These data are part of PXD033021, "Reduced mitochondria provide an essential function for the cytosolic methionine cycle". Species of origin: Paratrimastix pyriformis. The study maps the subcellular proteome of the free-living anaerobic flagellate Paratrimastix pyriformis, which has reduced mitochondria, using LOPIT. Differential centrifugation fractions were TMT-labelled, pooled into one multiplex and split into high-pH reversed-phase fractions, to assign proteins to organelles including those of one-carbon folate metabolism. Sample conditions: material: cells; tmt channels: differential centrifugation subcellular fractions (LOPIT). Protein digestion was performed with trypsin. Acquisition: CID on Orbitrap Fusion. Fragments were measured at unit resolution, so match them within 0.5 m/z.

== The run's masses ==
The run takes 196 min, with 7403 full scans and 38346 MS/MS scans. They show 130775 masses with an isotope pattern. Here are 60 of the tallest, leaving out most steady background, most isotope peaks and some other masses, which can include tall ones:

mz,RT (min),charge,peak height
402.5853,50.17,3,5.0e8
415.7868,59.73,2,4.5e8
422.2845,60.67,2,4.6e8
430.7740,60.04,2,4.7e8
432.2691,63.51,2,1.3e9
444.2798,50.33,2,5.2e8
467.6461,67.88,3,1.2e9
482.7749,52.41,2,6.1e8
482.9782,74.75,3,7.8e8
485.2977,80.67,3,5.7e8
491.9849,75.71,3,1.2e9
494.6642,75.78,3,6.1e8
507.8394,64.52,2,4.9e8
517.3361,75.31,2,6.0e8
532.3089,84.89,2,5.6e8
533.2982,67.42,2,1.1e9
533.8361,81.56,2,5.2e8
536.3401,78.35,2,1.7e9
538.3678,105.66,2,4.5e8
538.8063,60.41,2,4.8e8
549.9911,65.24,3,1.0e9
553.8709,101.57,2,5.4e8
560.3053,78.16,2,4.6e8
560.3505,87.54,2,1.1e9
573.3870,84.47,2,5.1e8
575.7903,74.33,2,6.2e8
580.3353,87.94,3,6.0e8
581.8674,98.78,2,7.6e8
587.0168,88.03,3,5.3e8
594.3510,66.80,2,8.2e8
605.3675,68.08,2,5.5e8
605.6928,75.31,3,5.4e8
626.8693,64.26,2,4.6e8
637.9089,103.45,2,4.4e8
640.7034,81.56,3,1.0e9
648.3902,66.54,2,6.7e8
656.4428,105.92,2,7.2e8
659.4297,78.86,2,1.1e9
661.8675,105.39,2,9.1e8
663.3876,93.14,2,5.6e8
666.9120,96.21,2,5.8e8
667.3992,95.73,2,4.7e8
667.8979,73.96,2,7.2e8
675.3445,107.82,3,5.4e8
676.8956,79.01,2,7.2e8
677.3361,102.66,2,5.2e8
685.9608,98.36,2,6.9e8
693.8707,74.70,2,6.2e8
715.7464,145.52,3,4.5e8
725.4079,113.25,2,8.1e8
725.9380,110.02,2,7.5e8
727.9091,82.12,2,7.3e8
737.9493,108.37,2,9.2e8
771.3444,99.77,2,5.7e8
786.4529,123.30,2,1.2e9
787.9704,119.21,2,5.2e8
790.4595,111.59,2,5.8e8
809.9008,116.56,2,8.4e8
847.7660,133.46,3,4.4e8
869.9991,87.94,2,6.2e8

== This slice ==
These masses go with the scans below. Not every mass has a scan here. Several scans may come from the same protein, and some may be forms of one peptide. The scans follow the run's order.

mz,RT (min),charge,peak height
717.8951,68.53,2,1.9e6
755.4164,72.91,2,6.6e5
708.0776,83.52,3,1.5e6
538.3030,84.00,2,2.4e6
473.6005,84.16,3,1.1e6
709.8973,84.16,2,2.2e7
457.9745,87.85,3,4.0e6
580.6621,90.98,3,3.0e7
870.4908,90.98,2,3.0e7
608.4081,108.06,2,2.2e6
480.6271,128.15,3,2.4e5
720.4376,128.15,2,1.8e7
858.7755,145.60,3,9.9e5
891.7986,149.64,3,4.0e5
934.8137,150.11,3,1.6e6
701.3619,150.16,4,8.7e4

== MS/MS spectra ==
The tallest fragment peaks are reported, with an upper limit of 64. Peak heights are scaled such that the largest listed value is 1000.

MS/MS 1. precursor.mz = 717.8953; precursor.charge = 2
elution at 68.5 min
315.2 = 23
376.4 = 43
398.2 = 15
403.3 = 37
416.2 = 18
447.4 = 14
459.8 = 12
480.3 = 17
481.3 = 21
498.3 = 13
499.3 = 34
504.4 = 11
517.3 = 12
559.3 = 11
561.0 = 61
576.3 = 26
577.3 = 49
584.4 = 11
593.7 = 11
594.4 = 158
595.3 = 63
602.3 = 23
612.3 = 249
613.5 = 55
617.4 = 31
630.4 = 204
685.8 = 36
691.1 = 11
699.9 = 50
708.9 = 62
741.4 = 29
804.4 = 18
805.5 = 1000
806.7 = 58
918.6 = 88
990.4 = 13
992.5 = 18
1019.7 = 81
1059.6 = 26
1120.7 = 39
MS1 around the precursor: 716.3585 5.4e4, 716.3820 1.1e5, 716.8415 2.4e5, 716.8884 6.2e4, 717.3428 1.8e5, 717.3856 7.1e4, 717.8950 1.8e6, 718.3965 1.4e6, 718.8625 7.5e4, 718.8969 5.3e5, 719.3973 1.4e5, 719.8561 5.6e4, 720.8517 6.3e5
Best candidate: NSLTTLPM[Oxidation]GGAK[TMT6plex] (0.99)
Protein: Glutamate dehydrogenase (PAPYR_6291, A0ABQ8UHX7)
Interpreted peaks:
  376.4 y1
  504.4 y3
  805.5 y6
  403.3 y6^2+
  918.6 y7
  1019.7 y8
  1120.7 y9
  561.0 y9^2+
  617.4 y10^2+
  315.2 b3
  416.2 b4
  517.3 b5
  630.4 b6
  1059.6 b11
  398.2 b4-H2O
  499.3 b5-H2O
  612.3 b6-H2O
  602.3 a6
  708.9 precursor-H2O^2+

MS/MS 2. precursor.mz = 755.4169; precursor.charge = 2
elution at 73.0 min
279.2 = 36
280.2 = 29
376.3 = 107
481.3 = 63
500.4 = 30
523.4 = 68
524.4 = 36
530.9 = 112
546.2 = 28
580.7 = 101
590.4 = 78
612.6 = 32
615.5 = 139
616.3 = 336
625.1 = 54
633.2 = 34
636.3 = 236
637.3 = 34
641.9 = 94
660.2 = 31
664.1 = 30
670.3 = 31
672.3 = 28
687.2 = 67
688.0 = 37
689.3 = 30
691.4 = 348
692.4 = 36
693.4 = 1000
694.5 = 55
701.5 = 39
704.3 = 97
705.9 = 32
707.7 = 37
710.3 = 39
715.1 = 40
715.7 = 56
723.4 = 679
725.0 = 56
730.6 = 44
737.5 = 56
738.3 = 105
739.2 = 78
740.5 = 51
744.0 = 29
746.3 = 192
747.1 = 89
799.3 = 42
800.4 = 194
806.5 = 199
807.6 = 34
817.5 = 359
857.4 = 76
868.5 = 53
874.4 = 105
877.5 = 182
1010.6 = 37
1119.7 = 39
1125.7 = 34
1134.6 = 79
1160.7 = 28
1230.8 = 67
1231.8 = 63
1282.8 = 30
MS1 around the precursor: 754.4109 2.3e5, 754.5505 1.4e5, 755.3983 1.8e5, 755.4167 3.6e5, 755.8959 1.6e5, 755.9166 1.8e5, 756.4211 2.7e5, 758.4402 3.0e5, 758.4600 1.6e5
Best candidate: VQYNQAIGPYK[TMT6plex] (0.99)
Protein: Glutamate dehydrogenase (PAPYR_6291, A0ABQ8UHX7)
Interpreted peaks:
  376.3 y1
  636.3 y3
  693.4 y4
  806.5 y5
  877.5 y6
  1119.7 y8
  1282.8 y9
  641.9 y9^2+
  705.9 y10^2+
  633.2 b5
  704.3 b6
  817.5 b7
  874.4 b8
  1134.6 b10
  616.3 b5-NH3
  687.2 b6-NH3
  799.3 b7-H2O
  800.4 b7-NH3
  857.4 b8-NH3
  746.3 precursor-H2O^2+
  637.3 y3 isotope
  688.0 b6-NH3 isotope
  694.5 y4 isotope
  807.6 y5 isotope

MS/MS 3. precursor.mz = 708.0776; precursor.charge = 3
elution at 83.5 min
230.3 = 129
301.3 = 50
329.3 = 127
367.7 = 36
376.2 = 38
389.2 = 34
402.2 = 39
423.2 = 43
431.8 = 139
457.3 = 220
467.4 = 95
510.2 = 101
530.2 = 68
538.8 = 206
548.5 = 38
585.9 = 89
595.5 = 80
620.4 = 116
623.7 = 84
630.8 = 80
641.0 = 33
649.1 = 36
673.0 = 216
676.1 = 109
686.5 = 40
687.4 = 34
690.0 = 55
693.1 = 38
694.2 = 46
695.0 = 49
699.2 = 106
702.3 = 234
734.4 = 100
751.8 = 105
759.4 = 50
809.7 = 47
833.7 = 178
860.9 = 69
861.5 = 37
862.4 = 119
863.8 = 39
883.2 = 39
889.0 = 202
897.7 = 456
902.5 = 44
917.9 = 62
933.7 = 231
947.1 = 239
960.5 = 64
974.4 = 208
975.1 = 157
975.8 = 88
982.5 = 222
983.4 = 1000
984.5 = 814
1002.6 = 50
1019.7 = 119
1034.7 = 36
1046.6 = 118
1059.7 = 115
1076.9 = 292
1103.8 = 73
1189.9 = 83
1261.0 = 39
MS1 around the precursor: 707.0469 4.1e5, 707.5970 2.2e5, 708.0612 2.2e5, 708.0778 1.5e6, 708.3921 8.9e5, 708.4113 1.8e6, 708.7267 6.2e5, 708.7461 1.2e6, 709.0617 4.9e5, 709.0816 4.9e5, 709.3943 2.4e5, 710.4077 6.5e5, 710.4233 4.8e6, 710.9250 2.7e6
Best candidate: [TMT6plex]-VQYNQAIGPYK[TMT6plex]GGLR (0.99)
Protein: Glutamate dehydrogenase (PAPYR_6291, A0ABQ8UHX7)
Interpreted peaks:
  402.2 y4
  759.4 y5
  1019.7 y7
  510.2 y7^2+
  538.8 y8^2+
  1189.9 y9
  595.5 y9^2+
  695.0 y11^2+
  751.8 y12^2+
  833.7 y13^2+
  897.7 y14^2+
  329.3 b1
  457.3 b2
  620.4 b3
  734.4 b4
  862.4 b5
  431.8 b5^2+
  467.4 b6^2+
  1046.6 b7
  1103.8 b8
  974.4 b14^2+
  1002.6 y7-NH3
  1059.7 y8-NH3
  301.3 a1
  702.3 precursor-H2O^3+

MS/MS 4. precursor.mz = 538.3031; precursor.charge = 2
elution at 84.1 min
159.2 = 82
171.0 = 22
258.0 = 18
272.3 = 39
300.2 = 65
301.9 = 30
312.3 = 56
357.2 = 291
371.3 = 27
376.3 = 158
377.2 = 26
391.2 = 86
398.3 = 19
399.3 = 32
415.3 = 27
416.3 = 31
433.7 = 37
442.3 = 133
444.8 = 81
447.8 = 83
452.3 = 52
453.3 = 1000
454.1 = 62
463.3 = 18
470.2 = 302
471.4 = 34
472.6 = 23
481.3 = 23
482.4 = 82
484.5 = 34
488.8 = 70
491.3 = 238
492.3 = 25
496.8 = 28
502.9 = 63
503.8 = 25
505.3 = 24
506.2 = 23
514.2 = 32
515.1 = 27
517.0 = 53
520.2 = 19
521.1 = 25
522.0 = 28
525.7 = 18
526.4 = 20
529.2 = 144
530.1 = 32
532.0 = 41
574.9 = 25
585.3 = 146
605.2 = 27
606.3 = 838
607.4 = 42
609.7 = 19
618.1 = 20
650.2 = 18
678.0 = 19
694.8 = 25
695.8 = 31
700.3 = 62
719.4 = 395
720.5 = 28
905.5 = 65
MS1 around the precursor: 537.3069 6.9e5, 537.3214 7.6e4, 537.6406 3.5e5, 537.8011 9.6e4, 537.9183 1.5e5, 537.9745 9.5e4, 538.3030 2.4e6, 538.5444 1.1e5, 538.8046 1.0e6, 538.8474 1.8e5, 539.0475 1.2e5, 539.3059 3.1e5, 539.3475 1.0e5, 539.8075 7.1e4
Best candidate: VAWLDDK[TMT6plex] (0.99)
Protein: Glutamate dehydrogenase (PAPYR_6291, A0ABQ8UHX7)
Interpreted peaks:
  376.3 y1
  491.3 y2
  606.3 y3
  719.4 y4
  905.5 y5
  453.3 y5^2+
  488.8 y6^2+
  171.0 b2
  357.2 b3
  470.2 b4
  585.3 b5
  700.3 b6
  452.3 b4-H2O
  442.3 a4
  529.2 precursor-H2O^2+
  159.2 W immonium
  377.2 y1 isotope
  471.4 b4 isotope
  492.3 y2 isotope
  607.4 y3 isotope
  720.5 y4 isotope

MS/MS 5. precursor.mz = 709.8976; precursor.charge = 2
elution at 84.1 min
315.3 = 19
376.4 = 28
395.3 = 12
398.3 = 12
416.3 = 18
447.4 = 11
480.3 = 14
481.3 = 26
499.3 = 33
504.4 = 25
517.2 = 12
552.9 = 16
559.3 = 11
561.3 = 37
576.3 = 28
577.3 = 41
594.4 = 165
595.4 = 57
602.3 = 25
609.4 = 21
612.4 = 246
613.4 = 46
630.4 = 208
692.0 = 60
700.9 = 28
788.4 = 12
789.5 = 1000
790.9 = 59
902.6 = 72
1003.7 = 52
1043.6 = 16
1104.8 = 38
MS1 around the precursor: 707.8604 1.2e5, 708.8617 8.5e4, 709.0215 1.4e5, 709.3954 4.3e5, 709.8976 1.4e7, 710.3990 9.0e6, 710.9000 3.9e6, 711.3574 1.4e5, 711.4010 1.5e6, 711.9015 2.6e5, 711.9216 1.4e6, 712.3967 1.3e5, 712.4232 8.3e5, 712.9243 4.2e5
Compared with scan 1, this peptide measures about 16.00 Da lighter. Recurring here: scan 1's b4, b6, y1 and y3. Moved by the same mass: that scan's b11 to 1043.6, y6 to 789.5, y7 to 902.6, y8 to 1003.7, y9 to 1104.8.
Best candidate: NSLTTLPMGGAK[TMT6plex] (0.99)
Protein: Glutamate dehydrogenase (PAPYR_6291, A0ABQ8UHX7)
Interpreted peaks:
  376.4 y1
  447.4 y2
  504.4 y3
  561.3 y4
  789.5 y6
  902.6 y7
  1003.7 y8
  1104.8 y9
  609.4 y10^2+
  416.3 b4
  630.4 b6
  1043.6 b11
  398.3 b4-H2O
  499.3 b5-H2O
  612.4 b6-H2O
  602.3 a6
  700.9 precursor-H2O^2+

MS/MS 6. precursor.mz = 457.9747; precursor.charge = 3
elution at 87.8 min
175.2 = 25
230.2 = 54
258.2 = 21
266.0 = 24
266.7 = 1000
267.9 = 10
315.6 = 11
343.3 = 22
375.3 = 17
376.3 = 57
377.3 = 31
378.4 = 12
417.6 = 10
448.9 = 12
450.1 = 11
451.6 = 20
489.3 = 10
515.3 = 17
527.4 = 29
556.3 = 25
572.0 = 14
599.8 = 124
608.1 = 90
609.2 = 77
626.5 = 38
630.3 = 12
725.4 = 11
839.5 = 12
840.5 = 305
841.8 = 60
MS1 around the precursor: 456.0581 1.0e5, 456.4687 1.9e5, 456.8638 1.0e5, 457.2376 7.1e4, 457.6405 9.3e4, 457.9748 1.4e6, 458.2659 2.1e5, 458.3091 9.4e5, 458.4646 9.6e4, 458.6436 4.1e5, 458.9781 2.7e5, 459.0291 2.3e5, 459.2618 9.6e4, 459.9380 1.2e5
Best candidate: [TMT6plex]-LLAVVDK[TMT6plex]R (0.99)
Protein: Glutamate dehydrogenase (PAPYR_6291, A0ABQ8UHX7)
Interpreted peaks:
  175.2 y1
  266.7 y2^2+
  343.3 b1
  527.4 b3
  626.5 b4
  840.5 b6
  599.8 b7^2+

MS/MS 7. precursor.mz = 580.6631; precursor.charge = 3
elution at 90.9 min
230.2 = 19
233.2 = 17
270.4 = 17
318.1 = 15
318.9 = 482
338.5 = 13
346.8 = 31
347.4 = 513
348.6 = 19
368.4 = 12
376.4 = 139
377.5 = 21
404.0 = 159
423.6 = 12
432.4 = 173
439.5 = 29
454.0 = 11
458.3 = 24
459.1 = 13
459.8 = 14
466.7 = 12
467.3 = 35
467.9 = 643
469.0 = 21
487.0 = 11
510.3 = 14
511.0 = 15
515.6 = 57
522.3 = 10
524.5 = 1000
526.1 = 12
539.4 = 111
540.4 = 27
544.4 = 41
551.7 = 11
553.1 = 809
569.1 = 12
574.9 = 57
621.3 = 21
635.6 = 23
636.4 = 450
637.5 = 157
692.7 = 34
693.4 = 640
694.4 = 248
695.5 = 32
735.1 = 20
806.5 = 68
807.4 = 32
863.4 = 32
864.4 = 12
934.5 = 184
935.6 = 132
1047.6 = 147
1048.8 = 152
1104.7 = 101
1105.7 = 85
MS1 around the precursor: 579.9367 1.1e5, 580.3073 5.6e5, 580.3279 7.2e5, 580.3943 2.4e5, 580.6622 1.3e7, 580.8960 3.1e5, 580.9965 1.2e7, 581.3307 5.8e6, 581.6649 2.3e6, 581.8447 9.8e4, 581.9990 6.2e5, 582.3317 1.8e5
Compared with scan 2, the neutral mass is about 230.15 Da heavier. Recurring here: scan 2's y1, y3, y4 and y5. Moved by the same mass: scan 2's b5 to 863.4, b6 to 934.5, b7 to 1047.6, b8 to 1104.7.
Best candidate: [TMT6plex]-VQ[Deamidated]YNQAIGPYK[TMT6plex] (0.95)
Protein: Glutamate dehydrogenase (PAPYR_6291, A0ABQ8UHX7)
Interpreted peaks:
  376.4 y1
  539.4 y2
  636.4 y3
  318.9 y3^2+
  693.4 y4
  347.4 y4^2+
  806.5 y5
  404.0 y5^2+
  439.5 y6^2+
  458.3 b2
  621.3 b3
  863.4 b5
  432.4 b5^2+
  934.5 b6
  467.9 b6^2+
  1047.6 b7
  524.5 b7^2+
  1104.7 b8
  553.1 b8^2+
  574.9 precursor-H2O^3+
  377.5 y1 isotope
  540.4 y2 isotope
  637.5 y3 isotope
  694.4 y4 isotope
  807.4 y5 isotope
  864.4 b5 isotope
  935.6 b6 isotope
  1105.7 b8 isotope

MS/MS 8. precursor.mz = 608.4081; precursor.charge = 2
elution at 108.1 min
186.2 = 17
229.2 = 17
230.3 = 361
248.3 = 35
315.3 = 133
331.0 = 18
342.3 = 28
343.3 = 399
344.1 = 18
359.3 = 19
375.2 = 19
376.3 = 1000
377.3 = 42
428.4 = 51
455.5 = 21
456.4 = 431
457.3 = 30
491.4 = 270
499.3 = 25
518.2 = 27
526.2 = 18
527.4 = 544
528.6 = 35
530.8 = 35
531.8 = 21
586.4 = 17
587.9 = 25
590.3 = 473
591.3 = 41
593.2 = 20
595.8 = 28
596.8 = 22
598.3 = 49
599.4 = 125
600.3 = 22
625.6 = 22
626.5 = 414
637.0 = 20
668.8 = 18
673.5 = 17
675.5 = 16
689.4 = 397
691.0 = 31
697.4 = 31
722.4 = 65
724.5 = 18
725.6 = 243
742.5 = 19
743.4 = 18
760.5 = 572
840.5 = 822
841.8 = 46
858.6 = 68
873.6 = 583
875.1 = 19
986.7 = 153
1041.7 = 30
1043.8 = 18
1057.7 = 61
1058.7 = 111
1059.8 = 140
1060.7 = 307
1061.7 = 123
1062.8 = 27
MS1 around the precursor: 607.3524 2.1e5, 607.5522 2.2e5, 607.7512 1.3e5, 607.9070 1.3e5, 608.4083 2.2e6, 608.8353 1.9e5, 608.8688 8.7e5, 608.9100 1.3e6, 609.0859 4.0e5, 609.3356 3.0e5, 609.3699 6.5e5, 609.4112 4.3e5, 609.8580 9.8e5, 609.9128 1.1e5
Relative to scan 6, this peptide measures about 156.10 Da lighter. The peaks in common include that scan's b1, b3, b4 and b6.
Best candidate: [TMT6plex]-LLAVVDK[TMT6plex] (0.99)
Protein: Glutamate dehydrogenase (PAPYR_6291, A0ABQ8UHX7)
Interpreted peaks:
  376.3 y1
  491.4 y2
  590.3 y3
  689.4 y4
  760.5 y5
  873.6 y6
  343.3 b1
  456.4 b2
  527.4 b3
  626.5 b4
  725.6 b5
  840.5 b6
  742.5 y5-H2O
  315.3 a1
  428.4 a2
  499.3 a3
  599.4 precursor-H2O^2+
  377.3 y1 isotope
  457.3 b2 isotope
  591.3 y3 isotope

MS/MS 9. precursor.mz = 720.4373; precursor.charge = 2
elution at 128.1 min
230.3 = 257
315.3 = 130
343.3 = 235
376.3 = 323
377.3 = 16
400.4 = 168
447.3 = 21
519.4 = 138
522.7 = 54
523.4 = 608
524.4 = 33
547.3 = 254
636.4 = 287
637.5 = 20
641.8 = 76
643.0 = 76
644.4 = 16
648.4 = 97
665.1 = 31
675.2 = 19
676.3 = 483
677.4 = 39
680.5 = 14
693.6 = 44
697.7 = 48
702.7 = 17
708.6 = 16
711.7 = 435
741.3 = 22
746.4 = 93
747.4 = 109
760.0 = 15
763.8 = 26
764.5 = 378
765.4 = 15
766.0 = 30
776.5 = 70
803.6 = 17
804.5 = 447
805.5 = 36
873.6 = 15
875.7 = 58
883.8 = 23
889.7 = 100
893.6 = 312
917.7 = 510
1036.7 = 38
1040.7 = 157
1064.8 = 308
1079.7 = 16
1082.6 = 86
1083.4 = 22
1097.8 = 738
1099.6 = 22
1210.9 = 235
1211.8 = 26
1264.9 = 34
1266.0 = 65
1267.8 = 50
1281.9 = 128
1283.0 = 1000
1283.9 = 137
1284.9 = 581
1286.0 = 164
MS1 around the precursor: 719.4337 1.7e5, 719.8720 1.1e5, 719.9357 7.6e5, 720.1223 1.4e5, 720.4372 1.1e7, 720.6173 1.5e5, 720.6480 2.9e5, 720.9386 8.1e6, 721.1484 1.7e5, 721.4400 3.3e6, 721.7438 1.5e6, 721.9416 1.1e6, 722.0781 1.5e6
Best candidate: [TMT6plex]-LGFEQIFK[TMT6plex] (0.99)
Protein: Glutamate dehydrogenase (PAPYR_6291, A0ABQ8UHX7)
Interpreted peaks:
  376.3 y1
  523.4 y2
  636.4 y3
  764.5 y4
  893.6 y5
  447.3 y5^2+
  1040.7 y6
  1097.8 y7
  343.3 b1
  400.4 b2
  547.3 b3
  676.3 b4
  804.5 b5
  917.7 b6
  1064.8 b7
  747.4 y4-NH3
  875.7 y5-H2O
  1079.7 y7-H2O
  315.3 a1
  519.4 a3
  648.4 a4
  776.5 a5
  1036.7 a7
  711.7 precursor-H2O^2+
  377.3 y1 isotope
  524.4 y2 isotope
  637.5 y3 isotope
  677.4 b4 isotope
  765.4 y4 isotope
  805.5 b5 isotope

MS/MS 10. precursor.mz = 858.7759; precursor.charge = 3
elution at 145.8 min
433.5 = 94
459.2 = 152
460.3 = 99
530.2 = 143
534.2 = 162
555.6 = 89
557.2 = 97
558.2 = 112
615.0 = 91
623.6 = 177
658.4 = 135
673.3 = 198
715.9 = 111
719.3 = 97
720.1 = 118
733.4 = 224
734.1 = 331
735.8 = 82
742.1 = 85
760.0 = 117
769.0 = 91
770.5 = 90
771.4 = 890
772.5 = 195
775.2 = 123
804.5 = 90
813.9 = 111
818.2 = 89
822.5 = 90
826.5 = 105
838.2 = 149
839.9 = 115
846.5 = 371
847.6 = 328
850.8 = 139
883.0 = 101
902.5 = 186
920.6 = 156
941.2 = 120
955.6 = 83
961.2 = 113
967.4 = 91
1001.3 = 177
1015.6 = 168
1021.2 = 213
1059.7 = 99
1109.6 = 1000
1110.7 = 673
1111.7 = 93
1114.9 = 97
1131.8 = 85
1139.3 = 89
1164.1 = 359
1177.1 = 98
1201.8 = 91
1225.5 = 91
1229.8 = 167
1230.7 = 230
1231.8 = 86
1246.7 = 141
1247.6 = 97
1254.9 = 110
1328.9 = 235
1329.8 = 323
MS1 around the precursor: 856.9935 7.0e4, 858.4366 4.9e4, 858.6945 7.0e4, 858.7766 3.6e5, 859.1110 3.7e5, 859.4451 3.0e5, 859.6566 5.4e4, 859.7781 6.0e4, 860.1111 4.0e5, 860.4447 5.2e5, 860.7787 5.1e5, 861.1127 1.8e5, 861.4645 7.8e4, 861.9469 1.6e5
Best candidate: [TMT6plex]-VESLIPVFDVHPEYADVMER (0.99)
Protein: Glutamate dehydrogenase (PAPYR_6291, A0ABQ8UHX7)
Interpreted peaks:
  1109.6 y9
  555.6 y9^2+
  1246.7 y10
  804.5 y13^2+
  902.5 y15^2+
  1015.6 y17^2+
  1229.8 b9
  1328.9 b10
  846.5 b13^2+
  1021.2 b16^2+
  1201.8 a9
  1114.9 b8 or y19-H2O^2+
  1110.7 y9 isotope
  1247.6 y10 isotope

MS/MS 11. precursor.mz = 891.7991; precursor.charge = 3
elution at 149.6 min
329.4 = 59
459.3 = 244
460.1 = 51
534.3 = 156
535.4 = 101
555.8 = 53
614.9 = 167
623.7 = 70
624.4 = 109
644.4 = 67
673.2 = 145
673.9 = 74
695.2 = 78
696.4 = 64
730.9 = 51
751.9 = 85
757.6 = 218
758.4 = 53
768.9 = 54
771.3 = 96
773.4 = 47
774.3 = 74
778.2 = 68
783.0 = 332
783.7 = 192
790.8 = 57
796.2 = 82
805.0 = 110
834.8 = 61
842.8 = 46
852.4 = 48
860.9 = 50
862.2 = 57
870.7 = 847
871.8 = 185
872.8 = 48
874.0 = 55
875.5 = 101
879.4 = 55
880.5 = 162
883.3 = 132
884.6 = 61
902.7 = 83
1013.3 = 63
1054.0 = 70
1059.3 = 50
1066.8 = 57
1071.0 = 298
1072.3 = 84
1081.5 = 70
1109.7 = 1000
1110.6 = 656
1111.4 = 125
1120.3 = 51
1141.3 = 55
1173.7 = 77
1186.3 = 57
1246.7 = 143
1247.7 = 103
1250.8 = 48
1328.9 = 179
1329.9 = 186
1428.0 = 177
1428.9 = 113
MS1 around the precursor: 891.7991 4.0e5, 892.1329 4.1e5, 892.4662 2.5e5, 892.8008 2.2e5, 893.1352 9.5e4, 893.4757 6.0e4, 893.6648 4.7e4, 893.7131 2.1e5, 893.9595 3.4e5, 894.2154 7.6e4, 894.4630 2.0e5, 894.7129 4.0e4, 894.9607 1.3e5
Against scan 10, this peptide measures about 99.07 Da heavier. The peaks in common include scan 10's y9, y10 and y15^2+. Moved by the same mass, divided by the ion's charge: scan 10's b9 to 1328.9 (b10 here), b10 to 1428.0 (b11 here), b16^2+ to 1071.0 (b17^2+ here).
Best candidate: [TMT6plex]-VVESLIPVFDVHPEYADVMER (0.99)
Protein: Glutamate dehydrogenase (PAPYR_6291, A0ABQ8UHX7)
Interpreted peaks:
  534.3 y4
  1109.7 y9
  1246.7 y10
  673.2 y11^2+
  730.9 y12^2+
  902.7 y15^2+
  1059.3 y18^2+
  329.4 b1
  644.4 b4
  757.6 b5
  870.7 b6
  1066.8 b8
  1328.9 b10
  1428.0 b11
  783.0 b12^2+
  1013.3 b16^2+
  1071.0 b17^2+
  1120.3 b18^2+
  614.9 y10-H2O^2+
  758.4 b5 isotope
  871.8 b6 isotope
  1110.6 y9 isotope
  1247.7 y10 isotope
  1329.9 b10 isotope
  1428.9 b11 isotope

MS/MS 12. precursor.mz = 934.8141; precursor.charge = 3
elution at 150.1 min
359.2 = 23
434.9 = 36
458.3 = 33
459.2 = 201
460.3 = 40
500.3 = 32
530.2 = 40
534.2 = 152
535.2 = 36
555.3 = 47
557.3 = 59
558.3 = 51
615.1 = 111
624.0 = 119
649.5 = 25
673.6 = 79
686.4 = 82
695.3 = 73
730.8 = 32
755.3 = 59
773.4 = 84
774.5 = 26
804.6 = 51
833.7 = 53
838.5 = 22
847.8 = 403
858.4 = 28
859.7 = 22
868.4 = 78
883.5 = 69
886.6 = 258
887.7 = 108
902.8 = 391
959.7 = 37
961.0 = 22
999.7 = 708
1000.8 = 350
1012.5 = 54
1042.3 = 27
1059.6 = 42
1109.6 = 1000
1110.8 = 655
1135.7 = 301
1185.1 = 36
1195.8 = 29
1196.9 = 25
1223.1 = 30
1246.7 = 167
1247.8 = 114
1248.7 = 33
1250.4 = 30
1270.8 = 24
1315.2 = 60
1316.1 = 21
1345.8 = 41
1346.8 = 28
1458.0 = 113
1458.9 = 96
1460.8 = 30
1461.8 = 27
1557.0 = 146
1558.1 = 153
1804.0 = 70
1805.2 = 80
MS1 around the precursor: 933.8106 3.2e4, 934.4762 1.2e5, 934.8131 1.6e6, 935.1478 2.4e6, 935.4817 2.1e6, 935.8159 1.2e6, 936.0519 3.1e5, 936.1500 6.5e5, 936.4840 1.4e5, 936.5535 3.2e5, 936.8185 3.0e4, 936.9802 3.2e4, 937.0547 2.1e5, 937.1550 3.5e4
Relative to scan 11, the neutral mass is about 129.05 Da heavier. Shared peaks include that scan's y4, y9, y10, y11^2+, y12^2+ and y15^2+. Shifted by that mass: that scan's b1 to 458.3 (b2 here), b4 to 773.4 (b5 here), b5 to 886.6 (b6 here), b6 to 999.7 (b7 here), b8 to 1195.8 (b9 here).
Best candidate: [TMT6plex]-EVVESLIPVFDVHPEYADVMER (0.99)
Protein: Glutamate dehydrogenase (PAPYR_6291, A0ABQ8UHX7)
Interpreted peaks:
  534.2 y4
  649.5 y5
  883.5 y7
  1012.5 y8
  1109.6 y9
  555.3 y9^2+
  1246.7 y10
  624.0 y10^2+
  1345.8 y11
  673.6 y11^2+
  1460.8 y12
  730.8 y12^2+
  804.6 y13^2+
  1804.0 y15
  902.8 y15^2+
  359.2 b1
  458.3 b2
  557.3 b3
  686.4 b4
  773.4 b5
  886.6 b6
  999.7 b7
  1195.8 b9
  1458.0 b11
  1557.0 b12
  847.8 b13^2+
  1042.3 b16^2+
  1250.4 b20^2+
  838.5 b13-H2O^2+
  535.2 y4 isotope
  774.5 b5 isotope
  887.7 b6 isotope
  1000.8 b7 isotope
  1110.8 y9 isotope
  1196.9 b9 isotope
  1247.8 y10 isotope
  1346.8 y11 isotope
  1458.9 b11 isotope
  1461.8 y12 isotope
  1558.1 b12 isotope
  1805.2 y15 isotope

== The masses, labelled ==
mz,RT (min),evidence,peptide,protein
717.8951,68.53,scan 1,NSLTTLPM[Oxidation]GGAK[TMT6plex],Glutamate dehydrogenase (A0ABQ8UHX7)
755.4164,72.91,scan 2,VQYNQAIGPYK[TMT6plex],Glutamate dehydrogenase (A0ABQ8UHX7)
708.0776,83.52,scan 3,[TMT6plex]-VQYNQAIGPYK[TMT6plex]GGLR,Glutamate dehydrogenase (A0ABQ8UHX7)
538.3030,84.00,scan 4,VAWLDDK[TMT6plex],Glutamate dehydrogenase (A0ABQ8UHX7)
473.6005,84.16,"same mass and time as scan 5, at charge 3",NSLTTLPMGGAK[TMT6plex],Glutamate dehydrogenase (A0ABQ8UHX7)
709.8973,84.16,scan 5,NSLTTLPMGGAK[TMT6plex],Glutamate dehydrogenase (A0ABQ8UHX7)
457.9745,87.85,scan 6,[TMT6plex]-LLAVVDK[TMT6plex]R,Glutamate dehydrogenase (A0ABQ8UHX7)
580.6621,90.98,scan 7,[TMT6plex]-VQ[Deamidated]YNQAIGPYK[TMT6plex],Glutamate dehydrogenase (A0ABQ8UHX7)
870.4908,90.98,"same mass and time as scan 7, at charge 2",[TMT6plex]-VQ[Deamidated]YNQAIGPYK[TMT6plex],Glutamate dehydrogenase (A0ABQ8UHX7)
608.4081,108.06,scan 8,[TMT6plex]-LLAVVDK[TMT6plex],Glutamate dehydrogenase (A0ABQ8UHX7)
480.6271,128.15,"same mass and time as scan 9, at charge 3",[TMT6plex]-LGFEQIFK[TMT6plex],Glutamate dehydrogenase (A0ABQ8UHX7)
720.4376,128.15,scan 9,[TMT6plex]-LGFEQIFK[TMT6plex],Glutamate dehydrogenase (A0ABQ8UHX7)
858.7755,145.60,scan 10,[TMT6plex]-VESLIPVFDVHPEYADVMER,Glutamate dehydrogenase (A0ABQ8UHX7)
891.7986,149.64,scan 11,[TMT6plex]-VVESLIPVFDVHPEYADVMER,Glutamate dehydrogenase (A0ABQ8UHX7)
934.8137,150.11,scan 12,[TMT6plex]-EVVESLIPVFDVHPEYADVMER,Glutamate dehydrogenase (A0ABQ8UHX7)
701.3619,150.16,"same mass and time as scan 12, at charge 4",[TMT6plex]-EVVESLIPVFDVHPEYADVMER,Glutamate dehydrogenase (A0ABQ8UHX7)

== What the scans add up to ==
- Scans 1, 2, 3, 4, 5, 6, 7, 8, 9, 10, 11 and 12: 10 peptides of Glutamate dehydrogenase (PAPYR_6291, A0ABQ8UHX7). These scans cover residues 10-17, 30-51, 63-69, 80-94 and 107-126 of its 447 residues.